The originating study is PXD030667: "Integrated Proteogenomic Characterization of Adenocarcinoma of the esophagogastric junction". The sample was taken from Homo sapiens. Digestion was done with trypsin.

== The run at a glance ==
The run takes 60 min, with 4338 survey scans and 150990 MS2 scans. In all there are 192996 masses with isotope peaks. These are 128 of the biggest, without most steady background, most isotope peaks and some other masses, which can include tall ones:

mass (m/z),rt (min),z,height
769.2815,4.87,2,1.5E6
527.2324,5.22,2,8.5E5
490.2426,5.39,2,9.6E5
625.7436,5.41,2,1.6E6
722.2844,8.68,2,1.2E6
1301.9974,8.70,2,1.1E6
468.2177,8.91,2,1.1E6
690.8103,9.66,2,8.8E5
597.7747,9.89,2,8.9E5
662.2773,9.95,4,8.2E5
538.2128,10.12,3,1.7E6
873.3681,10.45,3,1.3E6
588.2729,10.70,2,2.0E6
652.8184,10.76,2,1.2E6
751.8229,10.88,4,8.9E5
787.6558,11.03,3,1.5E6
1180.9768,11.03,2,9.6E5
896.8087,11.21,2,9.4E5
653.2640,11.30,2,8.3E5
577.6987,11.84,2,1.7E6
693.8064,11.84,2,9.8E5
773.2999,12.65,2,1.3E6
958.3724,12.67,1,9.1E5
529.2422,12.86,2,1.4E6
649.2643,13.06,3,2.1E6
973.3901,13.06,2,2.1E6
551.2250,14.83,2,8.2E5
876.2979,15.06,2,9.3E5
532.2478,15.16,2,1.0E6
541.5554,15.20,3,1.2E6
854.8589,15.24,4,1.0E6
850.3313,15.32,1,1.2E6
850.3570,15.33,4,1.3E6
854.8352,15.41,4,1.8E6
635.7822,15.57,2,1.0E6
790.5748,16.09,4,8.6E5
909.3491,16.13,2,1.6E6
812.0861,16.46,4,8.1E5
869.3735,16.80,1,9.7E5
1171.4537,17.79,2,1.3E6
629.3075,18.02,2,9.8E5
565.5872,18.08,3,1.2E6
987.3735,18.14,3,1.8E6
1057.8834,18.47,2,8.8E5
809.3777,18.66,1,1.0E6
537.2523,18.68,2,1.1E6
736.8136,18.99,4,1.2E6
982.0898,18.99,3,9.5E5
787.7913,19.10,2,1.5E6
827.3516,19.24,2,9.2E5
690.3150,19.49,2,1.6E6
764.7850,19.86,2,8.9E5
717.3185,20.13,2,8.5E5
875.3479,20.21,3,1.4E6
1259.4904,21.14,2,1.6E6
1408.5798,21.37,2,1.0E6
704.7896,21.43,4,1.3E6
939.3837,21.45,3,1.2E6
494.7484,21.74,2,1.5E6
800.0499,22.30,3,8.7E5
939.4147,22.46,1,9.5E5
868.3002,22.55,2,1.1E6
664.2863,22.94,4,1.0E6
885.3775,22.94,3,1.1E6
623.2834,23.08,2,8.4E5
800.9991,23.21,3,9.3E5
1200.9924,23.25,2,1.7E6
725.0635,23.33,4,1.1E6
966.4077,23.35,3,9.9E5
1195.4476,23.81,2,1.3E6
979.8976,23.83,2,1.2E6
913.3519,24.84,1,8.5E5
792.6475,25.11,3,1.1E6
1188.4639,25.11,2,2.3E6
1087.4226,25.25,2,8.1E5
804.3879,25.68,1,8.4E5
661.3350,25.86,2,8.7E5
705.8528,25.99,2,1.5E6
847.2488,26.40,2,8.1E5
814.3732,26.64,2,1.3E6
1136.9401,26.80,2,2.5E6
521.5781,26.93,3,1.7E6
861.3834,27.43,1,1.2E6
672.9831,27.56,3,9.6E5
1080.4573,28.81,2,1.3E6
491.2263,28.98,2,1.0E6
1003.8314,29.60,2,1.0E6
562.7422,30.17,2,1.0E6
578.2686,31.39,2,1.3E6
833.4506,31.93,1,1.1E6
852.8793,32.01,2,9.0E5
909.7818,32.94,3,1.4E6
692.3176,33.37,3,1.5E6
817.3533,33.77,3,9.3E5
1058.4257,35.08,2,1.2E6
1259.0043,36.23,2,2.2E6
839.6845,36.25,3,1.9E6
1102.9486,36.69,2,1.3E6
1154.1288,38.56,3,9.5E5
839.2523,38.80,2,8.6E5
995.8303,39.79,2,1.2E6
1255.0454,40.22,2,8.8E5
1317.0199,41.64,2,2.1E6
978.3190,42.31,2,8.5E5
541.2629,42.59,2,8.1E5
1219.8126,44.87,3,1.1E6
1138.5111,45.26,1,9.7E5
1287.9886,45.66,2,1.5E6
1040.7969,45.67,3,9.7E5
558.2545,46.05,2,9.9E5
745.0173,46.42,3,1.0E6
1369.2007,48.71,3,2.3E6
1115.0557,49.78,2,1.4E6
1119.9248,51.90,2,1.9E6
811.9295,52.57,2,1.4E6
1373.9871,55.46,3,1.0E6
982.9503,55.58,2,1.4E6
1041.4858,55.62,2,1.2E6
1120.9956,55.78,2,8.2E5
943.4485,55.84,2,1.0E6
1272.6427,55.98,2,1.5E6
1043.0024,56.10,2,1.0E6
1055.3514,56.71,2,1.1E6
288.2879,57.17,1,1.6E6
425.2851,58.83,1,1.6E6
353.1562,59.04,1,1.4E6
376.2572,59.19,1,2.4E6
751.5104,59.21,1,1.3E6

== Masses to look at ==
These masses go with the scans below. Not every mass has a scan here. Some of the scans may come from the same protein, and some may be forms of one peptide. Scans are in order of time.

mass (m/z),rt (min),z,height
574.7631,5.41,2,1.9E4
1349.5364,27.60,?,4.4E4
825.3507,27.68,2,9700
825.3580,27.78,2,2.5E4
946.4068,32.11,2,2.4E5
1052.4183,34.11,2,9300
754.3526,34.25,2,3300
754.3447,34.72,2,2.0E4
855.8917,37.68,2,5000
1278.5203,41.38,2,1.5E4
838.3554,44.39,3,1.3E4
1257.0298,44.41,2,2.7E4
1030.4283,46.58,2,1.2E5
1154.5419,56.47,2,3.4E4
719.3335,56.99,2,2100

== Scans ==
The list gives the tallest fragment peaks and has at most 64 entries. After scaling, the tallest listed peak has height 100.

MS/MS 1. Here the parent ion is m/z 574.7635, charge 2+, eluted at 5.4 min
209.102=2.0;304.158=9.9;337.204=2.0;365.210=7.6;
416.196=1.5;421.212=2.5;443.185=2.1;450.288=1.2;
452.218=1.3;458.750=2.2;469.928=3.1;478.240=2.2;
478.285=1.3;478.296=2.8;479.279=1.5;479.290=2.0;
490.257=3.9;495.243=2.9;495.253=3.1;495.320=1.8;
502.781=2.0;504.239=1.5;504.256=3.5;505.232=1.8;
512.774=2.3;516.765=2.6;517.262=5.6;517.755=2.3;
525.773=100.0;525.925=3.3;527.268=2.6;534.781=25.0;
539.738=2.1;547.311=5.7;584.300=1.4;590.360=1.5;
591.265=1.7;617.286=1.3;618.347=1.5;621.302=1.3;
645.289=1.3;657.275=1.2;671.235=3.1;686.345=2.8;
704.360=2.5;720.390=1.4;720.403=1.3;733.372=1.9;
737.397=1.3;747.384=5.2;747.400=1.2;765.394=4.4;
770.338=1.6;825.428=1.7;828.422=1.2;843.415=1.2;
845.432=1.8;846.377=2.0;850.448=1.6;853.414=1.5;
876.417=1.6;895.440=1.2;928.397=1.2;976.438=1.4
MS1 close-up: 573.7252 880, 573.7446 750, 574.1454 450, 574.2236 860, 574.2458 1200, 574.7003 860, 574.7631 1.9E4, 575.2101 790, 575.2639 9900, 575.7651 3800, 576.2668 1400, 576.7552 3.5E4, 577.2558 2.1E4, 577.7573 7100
Assignment: AHRLS[Phospho]AEER, confident, 99%
From: Pterin-4-alpha-carbinolamine dehydratase (PCBD1, P61457)
Interpreted peaks:
209.10	b2
304.16	y2
337.20	a3
450.29	a4
478.29	b4
490.26	y8-H3PO4 2+
504.24	y4
525.77	prec-H3PO4 2+
547.31	b5-H3PO4
617.29	a5
618.35	b6-H3PO4
645.29	b5
671.24	y5
686.35	y6-H3PO4
747.38	b7-H3PO4
876.42	b8-H3PO4

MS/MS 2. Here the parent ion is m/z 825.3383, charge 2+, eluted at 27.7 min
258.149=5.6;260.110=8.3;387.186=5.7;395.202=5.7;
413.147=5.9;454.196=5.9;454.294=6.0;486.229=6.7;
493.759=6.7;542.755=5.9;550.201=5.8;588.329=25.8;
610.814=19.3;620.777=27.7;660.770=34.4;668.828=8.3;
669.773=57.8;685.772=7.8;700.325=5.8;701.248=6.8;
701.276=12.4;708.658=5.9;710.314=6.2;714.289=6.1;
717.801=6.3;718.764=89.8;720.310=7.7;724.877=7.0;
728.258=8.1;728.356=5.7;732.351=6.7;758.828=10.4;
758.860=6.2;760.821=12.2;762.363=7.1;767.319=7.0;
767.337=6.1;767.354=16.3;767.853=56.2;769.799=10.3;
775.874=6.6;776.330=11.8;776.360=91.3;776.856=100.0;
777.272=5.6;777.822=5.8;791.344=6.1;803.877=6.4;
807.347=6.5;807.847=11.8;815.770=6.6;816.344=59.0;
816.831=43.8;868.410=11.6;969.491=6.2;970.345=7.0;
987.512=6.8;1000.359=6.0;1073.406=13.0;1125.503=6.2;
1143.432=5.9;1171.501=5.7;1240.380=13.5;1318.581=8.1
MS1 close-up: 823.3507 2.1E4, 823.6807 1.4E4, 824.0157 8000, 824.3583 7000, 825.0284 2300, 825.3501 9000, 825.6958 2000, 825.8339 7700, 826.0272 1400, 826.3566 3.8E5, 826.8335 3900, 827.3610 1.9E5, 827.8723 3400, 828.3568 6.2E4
Assignment: ESDFSDTLS[Phospho]PSKEK, fairly confident, 85%; else other, doubtful, 15%
From: Sarcolemmal membrane-associated protein (SLMAP, Q14BN4)
Interpreted peaks:
493.76	y9-H3PO4 2+
588.33	y5
760.82	y13 2+
776.36	prec-H3PO4 2+
776.86	prec-H3PO4 2+ isotope
816.34	prec-H2O 2+
816.83	prec-NH3 2+
868.41	y7
1318.58	y11

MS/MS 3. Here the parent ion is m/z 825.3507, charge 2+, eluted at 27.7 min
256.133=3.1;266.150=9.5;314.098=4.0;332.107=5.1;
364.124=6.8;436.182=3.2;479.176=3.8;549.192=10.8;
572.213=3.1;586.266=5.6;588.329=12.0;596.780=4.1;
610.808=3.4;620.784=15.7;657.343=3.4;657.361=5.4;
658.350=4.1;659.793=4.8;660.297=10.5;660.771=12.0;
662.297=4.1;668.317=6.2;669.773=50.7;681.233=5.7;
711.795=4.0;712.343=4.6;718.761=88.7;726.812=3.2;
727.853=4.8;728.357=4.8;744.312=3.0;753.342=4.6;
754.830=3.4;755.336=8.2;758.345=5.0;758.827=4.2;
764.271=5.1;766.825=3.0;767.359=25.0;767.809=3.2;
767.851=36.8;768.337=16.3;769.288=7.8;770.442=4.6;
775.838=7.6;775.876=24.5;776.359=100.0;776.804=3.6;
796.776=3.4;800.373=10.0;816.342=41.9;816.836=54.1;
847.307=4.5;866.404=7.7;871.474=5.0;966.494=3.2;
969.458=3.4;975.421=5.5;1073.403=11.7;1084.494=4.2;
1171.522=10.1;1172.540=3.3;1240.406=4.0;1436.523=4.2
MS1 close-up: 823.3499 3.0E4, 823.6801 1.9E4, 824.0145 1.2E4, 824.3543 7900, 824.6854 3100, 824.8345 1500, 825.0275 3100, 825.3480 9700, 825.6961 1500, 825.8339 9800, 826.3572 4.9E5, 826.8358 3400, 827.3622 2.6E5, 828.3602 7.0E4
Assignment: ESDFSDTLS[Phospho]PSKEK, confident, 98%
From: Sarcolemmal membrane-associated protein (SLMAP, Q14BN4)
Interpreted peaks:
314.10	b3-H2O
332.11	b3
479.18	b4
586.27	y10 2+
588.33	y5
610.81	y11-H3PO4 2+
657.36	y6-H3PO4
659.79	y11 2+
668.32	y12-H3PO4 2+
681.23	b6
755.34	y6
764.27	b7-H2O
770.44	y7-H3PO4
776.36	prec-H3PO4 2+
816.34	prec-H2O 2+
816.84	prec-NH3 2+
871.47	y8-H3PO4
969.46	y8
1084.49	y9
1171.52	y10

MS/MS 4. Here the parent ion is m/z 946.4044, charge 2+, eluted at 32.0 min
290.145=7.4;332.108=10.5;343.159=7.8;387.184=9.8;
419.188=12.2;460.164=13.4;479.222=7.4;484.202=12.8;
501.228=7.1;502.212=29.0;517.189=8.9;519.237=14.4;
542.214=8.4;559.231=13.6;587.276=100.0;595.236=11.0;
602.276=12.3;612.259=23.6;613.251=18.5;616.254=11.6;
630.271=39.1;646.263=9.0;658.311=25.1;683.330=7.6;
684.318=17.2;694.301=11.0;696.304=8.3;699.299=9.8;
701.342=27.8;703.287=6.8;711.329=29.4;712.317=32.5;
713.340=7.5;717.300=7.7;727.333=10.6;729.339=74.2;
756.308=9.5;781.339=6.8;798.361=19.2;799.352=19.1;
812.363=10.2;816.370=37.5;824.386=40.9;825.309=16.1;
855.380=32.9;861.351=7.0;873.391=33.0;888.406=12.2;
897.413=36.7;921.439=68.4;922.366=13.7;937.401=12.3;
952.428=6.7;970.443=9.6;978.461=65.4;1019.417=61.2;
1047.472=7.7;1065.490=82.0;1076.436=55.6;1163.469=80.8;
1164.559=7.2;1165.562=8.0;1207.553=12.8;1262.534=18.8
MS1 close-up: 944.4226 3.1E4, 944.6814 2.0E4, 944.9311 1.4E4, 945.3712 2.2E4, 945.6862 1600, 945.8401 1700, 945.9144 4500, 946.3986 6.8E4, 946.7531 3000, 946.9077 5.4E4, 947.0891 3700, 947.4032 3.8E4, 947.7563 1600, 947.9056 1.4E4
Assignment: DSQGLLDSSLM[Oxidation]AS[Phospho]GTASR, doubtful, 35%; else DSQGLLDSSLM[Oxidation]ASGTAS[Phospho]R, doubtful, 10%; else DSQGLLDSSLM[Oxidation]ASGT[Phospho]ASR, doubtful, 5%; else DSQGLDLSSLM[Oxidation]AS[Phospho]GTASR, doubtful, 5%; else other, tentative, 45%
From: Microspherule protein 1 (MCRS1, Q96EZ8), if the peptide is right
Interpreted peaks (first sequence):
484.20	b5-NH3
501.23	b5
701.34	a7
711.33	b7-H2O
712.32	b7-NH3
729.34	b7
781.34	y15 2+
798.36	b8-H2O
799.35	b8-NH3
816.37	b8
897.41	prec-H3PO4 2+
937.40	prec-H2O 2+
978.46	y10-H3PO4
1065.49	y11-H3PO4
1076.44	y10
1163.47	y11

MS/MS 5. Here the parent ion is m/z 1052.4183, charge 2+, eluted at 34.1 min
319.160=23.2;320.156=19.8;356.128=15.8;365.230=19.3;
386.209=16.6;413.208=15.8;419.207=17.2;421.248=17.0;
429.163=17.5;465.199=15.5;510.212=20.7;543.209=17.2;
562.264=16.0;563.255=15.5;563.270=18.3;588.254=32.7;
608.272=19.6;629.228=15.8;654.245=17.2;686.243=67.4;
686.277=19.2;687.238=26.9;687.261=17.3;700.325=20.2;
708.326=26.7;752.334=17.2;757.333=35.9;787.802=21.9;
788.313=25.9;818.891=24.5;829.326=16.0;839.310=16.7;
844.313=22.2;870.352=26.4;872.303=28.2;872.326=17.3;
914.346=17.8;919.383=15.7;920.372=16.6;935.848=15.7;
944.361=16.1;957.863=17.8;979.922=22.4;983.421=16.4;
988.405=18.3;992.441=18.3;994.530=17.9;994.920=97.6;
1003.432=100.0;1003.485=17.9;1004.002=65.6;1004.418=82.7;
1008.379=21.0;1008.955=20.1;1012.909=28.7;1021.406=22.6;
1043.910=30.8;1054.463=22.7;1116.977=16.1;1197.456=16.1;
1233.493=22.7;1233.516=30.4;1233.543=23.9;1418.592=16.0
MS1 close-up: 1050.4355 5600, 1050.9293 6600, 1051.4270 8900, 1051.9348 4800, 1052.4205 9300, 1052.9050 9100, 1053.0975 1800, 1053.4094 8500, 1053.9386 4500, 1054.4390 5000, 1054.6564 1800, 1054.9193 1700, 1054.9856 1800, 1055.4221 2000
Assignment: KS[Phospho]STSDWPTDNQDGWDGK, doubtful, 30%; else KSS[Phospho]TSDWPTDNQDGWDGK, doubtful, 30%; else KSST[Phospho]SDWPTDNQDGWDGK, doubtful, 15%; else KSSTS[Phospho]DWPTDNQDGWDGK, doubtful, 10%
From: Histone acetyltransferase KAT6A (KAT6A, Q92794)
Interpreted peaks (first sequence):
319.16	y3
386.21	b4-H3PO4
562.26	y5
588.25	b6-H3PO4
686.24	b6
788.31	y7-NH3
872.33	b7
919.38	y8
1003.43	prec-H3PO4 2+
1043.91	prec-NH3 2+
1418.59	y12

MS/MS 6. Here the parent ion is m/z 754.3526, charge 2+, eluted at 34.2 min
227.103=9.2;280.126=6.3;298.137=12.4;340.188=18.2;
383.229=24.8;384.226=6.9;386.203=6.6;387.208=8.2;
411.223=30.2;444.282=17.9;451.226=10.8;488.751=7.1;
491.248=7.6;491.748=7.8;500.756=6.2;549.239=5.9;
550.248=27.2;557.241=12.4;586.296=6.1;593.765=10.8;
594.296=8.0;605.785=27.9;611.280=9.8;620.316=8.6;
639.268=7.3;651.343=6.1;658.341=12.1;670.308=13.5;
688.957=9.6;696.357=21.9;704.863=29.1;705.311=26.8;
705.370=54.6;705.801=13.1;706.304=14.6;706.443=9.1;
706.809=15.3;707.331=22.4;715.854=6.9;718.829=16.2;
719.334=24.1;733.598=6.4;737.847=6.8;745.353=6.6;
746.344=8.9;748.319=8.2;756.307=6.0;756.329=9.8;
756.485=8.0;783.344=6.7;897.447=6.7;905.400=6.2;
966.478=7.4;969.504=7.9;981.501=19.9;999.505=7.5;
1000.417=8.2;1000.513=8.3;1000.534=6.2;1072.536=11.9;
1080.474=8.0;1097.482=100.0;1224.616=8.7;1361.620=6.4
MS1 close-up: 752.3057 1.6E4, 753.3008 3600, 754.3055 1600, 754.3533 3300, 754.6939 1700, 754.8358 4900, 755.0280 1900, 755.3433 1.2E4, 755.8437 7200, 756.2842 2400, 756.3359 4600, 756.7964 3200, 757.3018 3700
Assignment: APELPNTSSS[Phospho]PSLK, leaning, 75%; else APELPNT[Phospho]SSSPSLK, doubtful, 15%; else APELPNTS[Phospho]SSPSLK, doubtful, 5%
From: Transcription factor SOX-13 (SOX13, Q9UN79)
Interpreted peaks (first sequence):
280.13	b3-H2O
298.14	b3
340.19	int PEL
383.23	a4
411.22	b4
444.28	y4
549.24	y10 2+
605.79	y11 2+
611.28	y5
670.31	y12 2+
705.37	prec-H3PO4 2+
718.83	y13 2+
719.33	y13 2+ isotope
745.35	prec-H2O 2+
897.45	b9
999.51	y10-H3PO4
1000.42	y9
1000.51	y10-H3PO4 isotope
1080.47	y10-NH3
1097.48	y10
1361.62	b13

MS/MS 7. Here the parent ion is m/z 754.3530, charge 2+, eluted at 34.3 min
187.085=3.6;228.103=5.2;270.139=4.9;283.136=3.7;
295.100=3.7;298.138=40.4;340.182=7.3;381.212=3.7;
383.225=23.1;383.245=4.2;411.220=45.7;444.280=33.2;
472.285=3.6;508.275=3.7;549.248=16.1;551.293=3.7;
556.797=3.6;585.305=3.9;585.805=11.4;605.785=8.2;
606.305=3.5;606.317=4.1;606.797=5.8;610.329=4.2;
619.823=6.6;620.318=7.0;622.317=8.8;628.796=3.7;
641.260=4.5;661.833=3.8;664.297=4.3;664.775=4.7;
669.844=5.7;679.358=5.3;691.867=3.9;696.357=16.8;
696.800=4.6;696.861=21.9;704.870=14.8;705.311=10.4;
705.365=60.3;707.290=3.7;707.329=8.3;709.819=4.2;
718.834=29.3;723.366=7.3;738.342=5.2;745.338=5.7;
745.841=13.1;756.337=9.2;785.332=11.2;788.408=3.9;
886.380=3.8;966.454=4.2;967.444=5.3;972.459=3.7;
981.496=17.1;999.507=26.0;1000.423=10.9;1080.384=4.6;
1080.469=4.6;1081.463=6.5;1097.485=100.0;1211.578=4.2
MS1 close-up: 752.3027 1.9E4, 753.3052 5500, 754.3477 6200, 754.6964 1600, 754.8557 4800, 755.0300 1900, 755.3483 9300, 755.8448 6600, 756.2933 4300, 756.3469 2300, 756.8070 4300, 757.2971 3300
Assignment: APELPNTSSS[Phospho]PSLK, tentative, 60%; else APELPNTSS[Phospho]SPSLK, doubtful, 20%; else APELPNTS[Phospho]SSPSLK, doubtful, 15%
From: Transcription factor SOX-13 (SOX13, Q9UN79)
Interpreted peaks (first sequence):
298.14	b3
383.23	a4
411.22	b4
444.28	y4
508.28	b5
549.25	y10 2+
556.80	y11-H3PO4 2+
605.79	y11 2+
622.32	b6
669.84	y13-H3PO4 2+
705.37	prec-H3PO4 2+
709.82	y13-H2O 2+
718.83	y13 2+
723.37	b7
745.34	prec-H2O 2+
745.84	prec-NH3 2+
785.33	y7
788.41	y8-H3PO4
886.38	y8
966.45	b10-H3PO4
999.51	y10-H3PO4
1000.42	y9
1080.47	y10-NH3
1097.49	y10

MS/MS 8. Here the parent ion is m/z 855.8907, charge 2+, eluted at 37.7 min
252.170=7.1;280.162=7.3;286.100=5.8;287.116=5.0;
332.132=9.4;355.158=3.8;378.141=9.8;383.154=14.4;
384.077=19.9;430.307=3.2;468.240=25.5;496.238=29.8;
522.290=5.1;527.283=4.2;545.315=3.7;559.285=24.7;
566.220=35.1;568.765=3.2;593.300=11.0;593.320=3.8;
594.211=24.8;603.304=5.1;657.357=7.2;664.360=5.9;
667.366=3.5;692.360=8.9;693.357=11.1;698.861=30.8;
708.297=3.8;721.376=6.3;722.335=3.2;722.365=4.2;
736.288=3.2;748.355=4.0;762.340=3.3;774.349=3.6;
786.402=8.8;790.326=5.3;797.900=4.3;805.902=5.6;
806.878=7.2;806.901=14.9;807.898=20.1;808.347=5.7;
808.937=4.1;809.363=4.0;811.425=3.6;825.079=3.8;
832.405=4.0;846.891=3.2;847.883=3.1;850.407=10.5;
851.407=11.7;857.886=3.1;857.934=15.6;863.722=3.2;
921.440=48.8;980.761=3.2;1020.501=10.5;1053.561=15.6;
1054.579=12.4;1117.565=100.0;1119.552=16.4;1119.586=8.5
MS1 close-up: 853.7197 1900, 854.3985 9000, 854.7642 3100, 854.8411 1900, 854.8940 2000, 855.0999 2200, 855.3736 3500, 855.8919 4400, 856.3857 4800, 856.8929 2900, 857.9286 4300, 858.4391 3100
Assignment: SES[Phospho]PIPVAEQGTLM[Oxidation]R, confident, 98%
From: Zinc finger BED domain-containing protein 6 (ZBED6, P86452)
Interpreted peaks:
286.10	b3-H3PO4
378.14	int S[Phospho]PI
383.15	b4-H3PO4
384.08	b3
496.24	b5-H3PO4
527.28	y10-CH4SO 2+
559.29	y10 2+
566.22	a5
593.30	y5
594.21	b5
664.36	y12 2+
692.36	b7-H3PO4
698.86	y13-H3PO4 2+
721.38	y6
762.34	a7
786.40	y7-CH4SO
790.33	b7
806.90	prec-H3PO4 2+
832.41	y7-H2O
846.89	prec-H2O 2+
850.41	y7
921.44	y8
1020.50	y9
1053.56	y10-CH4SO
1117.57	y10

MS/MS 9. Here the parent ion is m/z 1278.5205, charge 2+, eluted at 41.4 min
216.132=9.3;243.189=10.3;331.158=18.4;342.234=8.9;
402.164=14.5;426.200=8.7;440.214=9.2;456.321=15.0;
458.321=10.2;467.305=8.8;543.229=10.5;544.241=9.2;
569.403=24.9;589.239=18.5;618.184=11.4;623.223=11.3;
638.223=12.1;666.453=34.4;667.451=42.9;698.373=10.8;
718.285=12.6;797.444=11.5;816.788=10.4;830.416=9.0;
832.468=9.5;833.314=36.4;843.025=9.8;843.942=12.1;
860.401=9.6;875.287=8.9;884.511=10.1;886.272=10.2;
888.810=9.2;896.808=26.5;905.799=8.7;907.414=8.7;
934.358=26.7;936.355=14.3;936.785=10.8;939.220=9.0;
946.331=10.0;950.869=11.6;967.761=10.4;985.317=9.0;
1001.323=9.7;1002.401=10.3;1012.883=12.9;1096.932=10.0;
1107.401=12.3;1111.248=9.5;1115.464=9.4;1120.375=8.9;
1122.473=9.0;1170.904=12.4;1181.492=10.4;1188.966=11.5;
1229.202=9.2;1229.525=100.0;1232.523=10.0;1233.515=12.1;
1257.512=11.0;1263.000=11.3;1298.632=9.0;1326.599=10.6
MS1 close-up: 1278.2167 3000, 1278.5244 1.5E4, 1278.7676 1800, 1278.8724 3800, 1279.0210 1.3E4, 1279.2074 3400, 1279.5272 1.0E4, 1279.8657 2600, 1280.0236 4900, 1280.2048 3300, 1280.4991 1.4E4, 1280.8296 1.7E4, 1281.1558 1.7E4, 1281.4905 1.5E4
Assignment: SKDEEEDEES[Phospho]DDADDTPILKPV, tentative, 60%; else SKDEEEDEESDDADDT[Phospho]PILKPV, tentative, 40%
From: Histone acetyltransferase KAT6A (KAT6A, Q92794)
Interpreted peaks (first sequence):
216.13	b2
331.16	b3
456.32	y4
569.40	y5
589.24	b5
638.22	b11-H3PO4 2+
666.45	y6
718.29	b6
833.31	b7
886.27	b15-H2O 2+
896.81	b16-H3PO4 2+
936.79	b16-H2O 2+
985.32	b17-H2O 2+
1107.40	b19 2+
1122.47	b20-H3PO4 2+
1229.53	prec-H3PO4 2+
1298.63	y12

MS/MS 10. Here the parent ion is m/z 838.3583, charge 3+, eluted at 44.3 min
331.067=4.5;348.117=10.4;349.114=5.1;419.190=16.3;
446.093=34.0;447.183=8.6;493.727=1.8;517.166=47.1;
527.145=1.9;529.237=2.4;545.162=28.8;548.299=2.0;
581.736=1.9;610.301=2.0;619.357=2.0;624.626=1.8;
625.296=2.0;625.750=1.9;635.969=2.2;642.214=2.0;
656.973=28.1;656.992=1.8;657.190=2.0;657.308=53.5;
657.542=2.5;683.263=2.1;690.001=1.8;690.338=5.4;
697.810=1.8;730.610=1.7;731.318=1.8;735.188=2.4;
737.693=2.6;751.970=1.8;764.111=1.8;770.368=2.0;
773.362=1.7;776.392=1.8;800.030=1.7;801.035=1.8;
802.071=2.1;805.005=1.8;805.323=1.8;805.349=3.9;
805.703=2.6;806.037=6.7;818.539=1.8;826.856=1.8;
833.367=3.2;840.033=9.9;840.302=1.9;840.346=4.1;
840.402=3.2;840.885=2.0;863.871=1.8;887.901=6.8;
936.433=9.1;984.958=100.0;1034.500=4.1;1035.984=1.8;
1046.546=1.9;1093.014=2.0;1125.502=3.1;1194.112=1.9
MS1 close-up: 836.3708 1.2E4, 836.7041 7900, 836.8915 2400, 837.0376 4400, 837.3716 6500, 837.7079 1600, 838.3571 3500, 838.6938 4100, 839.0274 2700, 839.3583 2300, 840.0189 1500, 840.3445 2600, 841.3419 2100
Assignment: S[Phospho]YDVPPPPM[Oxidation]EPDHPFYSNISK, fairly confident, 85%; else other, doubtful, 15%
From: Phosphoglycerate mutase 1 (PGAM1, P18669) (or a close relative)
Interpreted peaks:
331.07	b2
348.12	b3-H3PO4
446.09	b3
447.18	b4-H3PO4
517.17	a4
527.15	b4-H2O
545.16	b4
548.30	y5
642.21	b5
683.26	int PPM[Oxidation]EPD
690.00	y18 3+
805.70	prec-H3PO4 3+
806.04	prec-H3PO4 3+ isotope
887.90	y15 2+
936.43	y16 2+
984.96	y17 2+
1034.50	y18 2+

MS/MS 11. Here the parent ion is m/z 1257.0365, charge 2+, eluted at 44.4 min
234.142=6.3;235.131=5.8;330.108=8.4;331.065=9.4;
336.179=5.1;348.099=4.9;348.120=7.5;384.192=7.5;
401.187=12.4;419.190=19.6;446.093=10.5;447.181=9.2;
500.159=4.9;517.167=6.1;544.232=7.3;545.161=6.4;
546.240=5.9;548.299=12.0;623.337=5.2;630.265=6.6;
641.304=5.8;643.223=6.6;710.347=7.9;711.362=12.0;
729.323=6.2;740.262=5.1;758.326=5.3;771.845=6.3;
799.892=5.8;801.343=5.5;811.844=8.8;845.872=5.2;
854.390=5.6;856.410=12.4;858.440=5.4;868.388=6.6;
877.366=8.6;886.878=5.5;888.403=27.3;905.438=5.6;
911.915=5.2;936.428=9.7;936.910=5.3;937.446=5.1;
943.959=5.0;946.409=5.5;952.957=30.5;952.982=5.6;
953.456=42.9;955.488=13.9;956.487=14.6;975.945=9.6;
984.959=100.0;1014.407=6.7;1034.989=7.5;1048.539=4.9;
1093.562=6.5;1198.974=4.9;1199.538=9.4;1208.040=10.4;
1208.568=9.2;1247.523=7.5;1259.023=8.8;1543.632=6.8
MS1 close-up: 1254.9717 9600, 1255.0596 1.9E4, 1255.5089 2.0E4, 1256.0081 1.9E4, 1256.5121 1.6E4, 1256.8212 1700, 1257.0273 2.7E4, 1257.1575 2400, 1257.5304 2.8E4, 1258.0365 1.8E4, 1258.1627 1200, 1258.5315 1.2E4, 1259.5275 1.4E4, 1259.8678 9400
The same neutral mass as scan 10, at another charge and at about the same time. Shared peaks include that scan's b2, b3, b4, y5, y16 2+ and y17 2+.
Assignment: S[Phospho]YDVPPPPM[Oxidation]EPDHPFYSNISK, confident, 98%
From: Phosphoglycerate mutase 1 (PGAM1, P18669) (or a close relative)
Interpreted peaks:
234.14	y2
331.07	b2
348.12	b3-H3PO4
446.09	b3
447.18	b4-H3PO4
517.17	a4
544.23	b5-H3PO4
545.16	b4
548.30	y5
711.36	y6
858.44	y7
936.43	y16 2+
952.96	y17-CH4SO 2+
953.46	y17-CH4SO 2+ isotope
955.49	y8
956.49	y8 isotope
975.95	y17-H2O 2+
984.96	y17 2+
1208.04	prec-H3PO4 2+

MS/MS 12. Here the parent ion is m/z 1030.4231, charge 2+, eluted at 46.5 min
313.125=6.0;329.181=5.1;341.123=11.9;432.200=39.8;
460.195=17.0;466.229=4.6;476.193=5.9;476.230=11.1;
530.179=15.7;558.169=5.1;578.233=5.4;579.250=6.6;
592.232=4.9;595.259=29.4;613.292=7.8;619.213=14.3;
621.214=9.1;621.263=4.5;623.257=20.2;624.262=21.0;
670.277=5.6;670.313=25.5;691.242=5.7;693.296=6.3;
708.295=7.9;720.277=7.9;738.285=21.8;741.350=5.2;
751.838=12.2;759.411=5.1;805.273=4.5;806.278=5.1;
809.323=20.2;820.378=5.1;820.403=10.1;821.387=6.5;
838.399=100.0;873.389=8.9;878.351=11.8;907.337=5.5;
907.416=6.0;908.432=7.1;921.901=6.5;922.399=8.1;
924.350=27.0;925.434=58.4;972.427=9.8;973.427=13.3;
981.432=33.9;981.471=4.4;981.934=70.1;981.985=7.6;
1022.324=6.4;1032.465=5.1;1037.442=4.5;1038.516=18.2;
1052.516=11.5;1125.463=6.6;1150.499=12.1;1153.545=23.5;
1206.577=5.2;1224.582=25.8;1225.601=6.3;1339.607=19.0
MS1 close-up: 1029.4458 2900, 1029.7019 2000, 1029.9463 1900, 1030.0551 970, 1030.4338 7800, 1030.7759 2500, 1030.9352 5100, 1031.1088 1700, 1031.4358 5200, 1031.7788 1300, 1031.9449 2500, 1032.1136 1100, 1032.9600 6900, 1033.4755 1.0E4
Assignment: FS[Phospho]GWYDADLSPAGHEEAK, confident, 99%
From: Phosphoglycerate mutase 1 (PGAM1, P18669)
Interpreted peaks:
329.18	y3-H2O
460.20	b4-H3PO4
476.23	y4
530.18	a4
558.17	b4
613.29	y5
621.26	int PAGHEE
623.26	b5-H3PO4
670.31	y6
738.29	b6-H3PO4
741.35	y7
751.84	y14 2+
809.32	b7-H3PO4
838.40	y8
873.39	y16 2+
907.42	y9-H2O
924.35	b8-H3PO4
925.43	y9
981.43	prec-H3PO4 2+
981.93	prec-H3PO4 2+ isotope
1022.32	b8
1037.44	b9-H3PO4
1038.52	y10
1153.55	y11
1206.58	y12-H2O
1224.58	y12
1339.61	y13

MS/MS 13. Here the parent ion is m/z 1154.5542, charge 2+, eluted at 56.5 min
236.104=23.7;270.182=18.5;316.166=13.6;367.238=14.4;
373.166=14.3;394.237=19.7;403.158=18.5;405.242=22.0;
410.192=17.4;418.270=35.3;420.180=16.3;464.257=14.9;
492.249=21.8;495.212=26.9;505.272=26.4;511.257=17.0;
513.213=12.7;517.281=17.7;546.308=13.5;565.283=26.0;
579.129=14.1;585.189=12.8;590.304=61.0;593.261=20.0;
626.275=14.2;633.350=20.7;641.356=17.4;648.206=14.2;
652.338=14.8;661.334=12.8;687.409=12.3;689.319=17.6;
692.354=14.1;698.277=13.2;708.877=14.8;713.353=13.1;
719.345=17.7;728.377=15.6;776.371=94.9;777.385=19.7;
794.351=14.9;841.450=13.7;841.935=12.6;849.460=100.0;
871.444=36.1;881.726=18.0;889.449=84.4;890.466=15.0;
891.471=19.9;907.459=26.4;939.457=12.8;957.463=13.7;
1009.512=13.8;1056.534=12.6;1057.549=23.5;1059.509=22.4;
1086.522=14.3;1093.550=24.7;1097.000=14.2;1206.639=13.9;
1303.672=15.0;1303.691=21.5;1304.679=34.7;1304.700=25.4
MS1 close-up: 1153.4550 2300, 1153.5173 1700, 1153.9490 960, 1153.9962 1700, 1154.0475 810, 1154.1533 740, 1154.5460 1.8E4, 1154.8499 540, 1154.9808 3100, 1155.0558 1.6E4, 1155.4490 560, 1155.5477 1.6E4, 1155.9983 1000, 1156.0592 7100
Assignment: DLQSS[Phospho]PPSLPLGFLGEGDAVTK, tentative, 50%; else DLQS[Phospho]SPPSLPLGFLGEGDAVTK, doubtful, 35%; else other, doubtful, 15%
From: Transcription factor SOX-13 (SOX13, Q9UN79)
Interpreted peaks (first sequence):
418.27	y4
590.30	y6
652.34	y13 2+
708.88	y14 2+
719.35	y7
776.37	y8
794.35	b8-H3PO4
849.46	y17 2+
871.44	y9-H2O
889.45	y9
907.46	b9-H3PO4
1093.55	y11
1206.64	y12
1303.69	y13
1304.70	y13 isotope

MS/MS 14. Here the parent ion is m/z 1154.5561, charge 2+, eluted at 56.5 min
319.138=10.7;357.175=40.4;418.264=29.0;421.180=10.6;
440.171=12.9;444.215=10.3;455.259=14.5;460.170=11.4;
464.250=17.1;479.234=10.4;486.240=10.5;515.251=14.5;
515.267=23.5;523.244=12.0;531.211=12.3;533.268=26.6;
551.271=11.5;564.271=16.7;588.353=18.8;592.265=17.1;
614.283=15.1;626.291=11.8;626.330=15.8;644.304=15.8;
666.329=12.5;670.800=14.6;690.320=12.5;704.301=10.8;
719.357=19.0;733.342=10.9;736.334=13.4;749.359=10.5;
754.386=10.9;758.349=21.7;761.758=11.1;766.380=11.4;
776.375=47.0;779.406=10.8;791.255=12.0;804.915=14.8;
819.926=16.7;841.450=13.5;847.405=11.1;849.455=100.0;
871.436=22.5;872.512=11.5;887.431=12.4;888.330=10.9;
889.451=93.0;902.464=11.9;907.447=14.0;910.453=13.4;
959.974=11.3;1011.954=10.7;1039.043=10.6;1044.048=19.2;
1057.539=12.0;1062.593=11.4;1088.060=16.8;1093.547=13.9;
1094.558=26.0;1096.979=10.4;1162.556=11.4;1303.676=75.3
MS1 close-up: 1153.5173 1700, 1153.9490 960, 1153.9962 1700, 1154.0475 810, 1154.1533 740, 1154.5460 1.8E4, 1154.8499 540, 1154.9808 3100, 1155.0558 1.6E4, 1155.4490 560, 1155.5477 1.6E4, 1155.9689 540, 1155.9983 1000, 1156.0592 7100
Assignment: DLQSS[Phospho]PPSLPLGFLGEGDAVTK, leaning, 80%; else DLQS[Phospho]SPPSLPLGFLGEGDAVTK, doubtful, 10%
From: Transcription factor SOX-13 (SOX13, Q9UN79)
Interpreted peaks (first sequence):
357.18	b3
418.26	y4
719.36	y7
776.38	y8
849.46	y17 2+
889.45	y9
907.45	b9-H3PO4
1093.55	y11
1303.68	y13

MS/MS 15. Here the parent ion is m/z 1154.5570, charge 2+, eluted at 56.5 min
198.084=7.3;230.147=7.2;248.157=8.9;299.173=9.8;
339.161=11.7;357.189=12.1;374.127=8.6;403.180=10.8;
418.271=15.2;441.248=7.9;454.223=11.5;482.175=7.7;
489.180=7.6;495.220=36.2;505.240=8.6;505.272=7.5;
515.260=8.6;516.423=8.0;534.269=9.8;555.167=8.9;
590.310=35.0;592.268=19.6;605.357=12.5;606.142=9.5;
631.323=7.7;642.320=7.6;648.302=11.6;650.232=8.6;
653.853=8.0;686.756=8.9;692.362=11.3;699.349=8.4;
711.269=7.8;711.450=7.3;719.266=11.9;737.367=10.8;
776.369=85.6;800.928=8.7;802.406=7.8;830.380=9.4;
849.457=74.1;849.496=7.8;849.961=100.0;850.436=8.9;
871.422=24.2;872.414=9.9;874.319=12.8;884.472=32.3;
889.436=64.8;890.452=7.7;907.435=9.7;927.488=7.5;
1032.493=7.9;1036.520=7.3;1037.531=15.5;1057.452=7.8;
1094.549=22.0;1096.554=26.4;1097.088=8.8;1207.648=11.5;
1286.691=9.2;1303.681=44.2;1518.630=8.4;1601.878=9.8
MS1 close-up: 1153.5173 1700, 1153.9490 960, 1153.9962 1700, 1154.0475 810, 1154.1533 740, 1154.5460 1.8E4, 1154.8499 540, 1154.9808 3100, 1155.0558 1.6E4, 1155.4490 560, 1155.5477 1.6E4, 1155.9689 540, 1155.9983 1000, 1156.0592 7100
Assignment: DLQSS[Phospho]PPSLPLGFLGEGDAVTK, tentative, 55%; else DLQS[Phospho]SPPSLPLGFLGEGDAVTK, doubtful, 35%
From: Transcription factor SOX-13 (SOX13, Q9UN79)
Interpreted peaks (first sequence):
230.15	y2-H2O
248.16	y2
339.16	b3-H2O
418.27	y4
590.31	y6
776.37	y8
800.93	y16 2+
849.46	y17 2+
849.96	y17 2+ isotope
872.41	y9-NH3
874.32	b8-H2O
907.44	b9-H3PO4
927.49	y19-H3PO4 2+
1036.52	y10
1303.68	y13

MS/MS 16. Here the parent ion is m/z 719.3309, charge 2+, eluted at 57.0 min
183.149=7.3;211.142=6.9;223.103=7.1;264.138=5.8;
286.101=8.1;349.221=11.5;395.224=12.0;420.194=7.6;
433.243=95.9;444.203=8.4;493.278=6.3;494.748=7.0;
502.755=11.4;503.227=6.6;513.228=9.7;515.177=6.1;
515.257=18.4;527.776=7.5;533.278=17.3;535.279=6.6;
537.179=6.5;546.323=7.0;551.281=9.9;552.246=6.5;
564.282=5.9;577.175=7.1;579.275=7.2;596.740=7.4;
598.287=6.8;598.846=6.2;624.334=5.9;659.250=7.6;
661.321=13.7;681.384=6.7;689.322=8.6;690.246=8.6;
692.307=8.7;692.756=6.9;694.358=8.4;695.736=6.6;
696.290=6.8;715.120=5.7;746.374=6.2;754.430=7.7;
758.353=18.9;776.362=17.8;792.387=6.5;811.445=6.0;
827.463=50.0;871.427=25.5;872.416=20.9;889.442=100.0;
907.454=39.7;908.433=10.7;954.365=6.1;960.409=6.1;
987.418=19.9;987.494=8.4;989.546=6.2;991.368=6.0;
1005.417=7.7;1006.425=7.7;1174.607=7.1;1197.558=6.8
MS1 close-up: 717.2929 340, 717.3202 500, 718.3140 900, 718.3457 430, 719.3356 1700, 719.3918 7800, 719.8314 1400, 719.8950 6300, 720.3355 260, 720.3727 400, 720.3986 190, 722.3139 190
Assignment: DLQSS[Phospho]PPSLPLGF, leaning, 70%; else other, doubtful, 30%
From: Transcription factor SOX-13 (SOX13, Q9UN79), if the peptide is right
Interpreted peaks:
223.10	y2
395.22	int PPSL
433.24	y4
444.20	b4
513.23	b5-H3PO4
546.32	y5
690.25	b6-H2O
827.46	y8
987.42	b9-H2O
1005.42	b9
1006.43	b9 isotope
1174.61	b12-H3PO4

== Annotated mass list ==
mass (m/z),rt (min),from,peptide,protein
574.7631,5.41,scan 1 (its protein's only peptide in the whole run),AHRLS[Phospho]AEER,PCBD1 (rests on one peptide)
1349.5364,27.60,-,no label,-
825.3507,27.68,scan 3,ESDFSDTLS[Phospho]PSKEK,SLMAP
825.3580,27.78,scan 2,ESDFSDTLS[Phospho]PSKEK,SLMAP
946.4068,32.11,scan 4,DSQGLLDSSLM[Oxidation]AS[Phospho]GTASR (only a guess),"MCRS1, if the peptide is right"
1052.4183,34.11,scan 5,KS[Phospho]STSDWPTDNQDGWDGK (site uncertain),KAT6A
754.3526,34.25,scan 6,APELPNTSSS[Phospho]PSLK (site uncertain),SOX13
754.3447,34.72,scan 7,APELPNTSSS[Phospho]PSLK (site uncertain),SOX13
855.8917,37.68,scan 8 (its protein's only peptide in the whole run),SES[Phospho]PIPVAEQGTLM[Oxidation]R,ZBED6 (rests on one peptide)
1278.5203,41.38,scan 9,SKDEEEDEES[Phospho]DDADDTPILKPV (site uncertain),KAT6A
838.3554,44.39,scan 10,S[Phospho]YDVPPPPM[Oxidation]EPDHPFYSNISK,PGAM1 (or a close relative)
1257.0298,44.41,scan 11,S[Phospho]YDVPPPPM[Oxidation]EPDHPFYSNISK,PGAM1 (or a close relative)
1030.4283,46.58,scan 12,FS[Phospho]GWYDADLSPAGHEEAK,PGAM1
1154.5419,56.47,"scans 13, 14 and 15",DLQSS[Phospho]PPSLPLGFLGEGDAVTK (site uncertain),SOX13
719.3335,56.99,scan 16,DLQSS[Phospho]PPSLPLGF (uncertain),"SOX13, if the peptide is right"

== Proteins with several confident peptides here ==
- Scans 5 and 9: 2 peptides of Histone acetyltransferase KAT6A (KAT6A, Q92794). These scans cover residues 446-463 and 1104-1125 of its 2004 residues.
- Scans 6, 7, 13, 14 and 15: 2 peptides of Transcription factor SOX-13 (SOX13, Q9UN79). These scans cover residues 301-314 and 331-352 of its 622 residues. Scan 16 may belong here too.
- Scans 10, 11 and 12: 2 peptides of Phosphoglycerate mutase 1 (PGAM1, P18669). These scans cover residues 22-39 and 118-138 of its 254 residues. 1 of the peptides could also come from a close relative.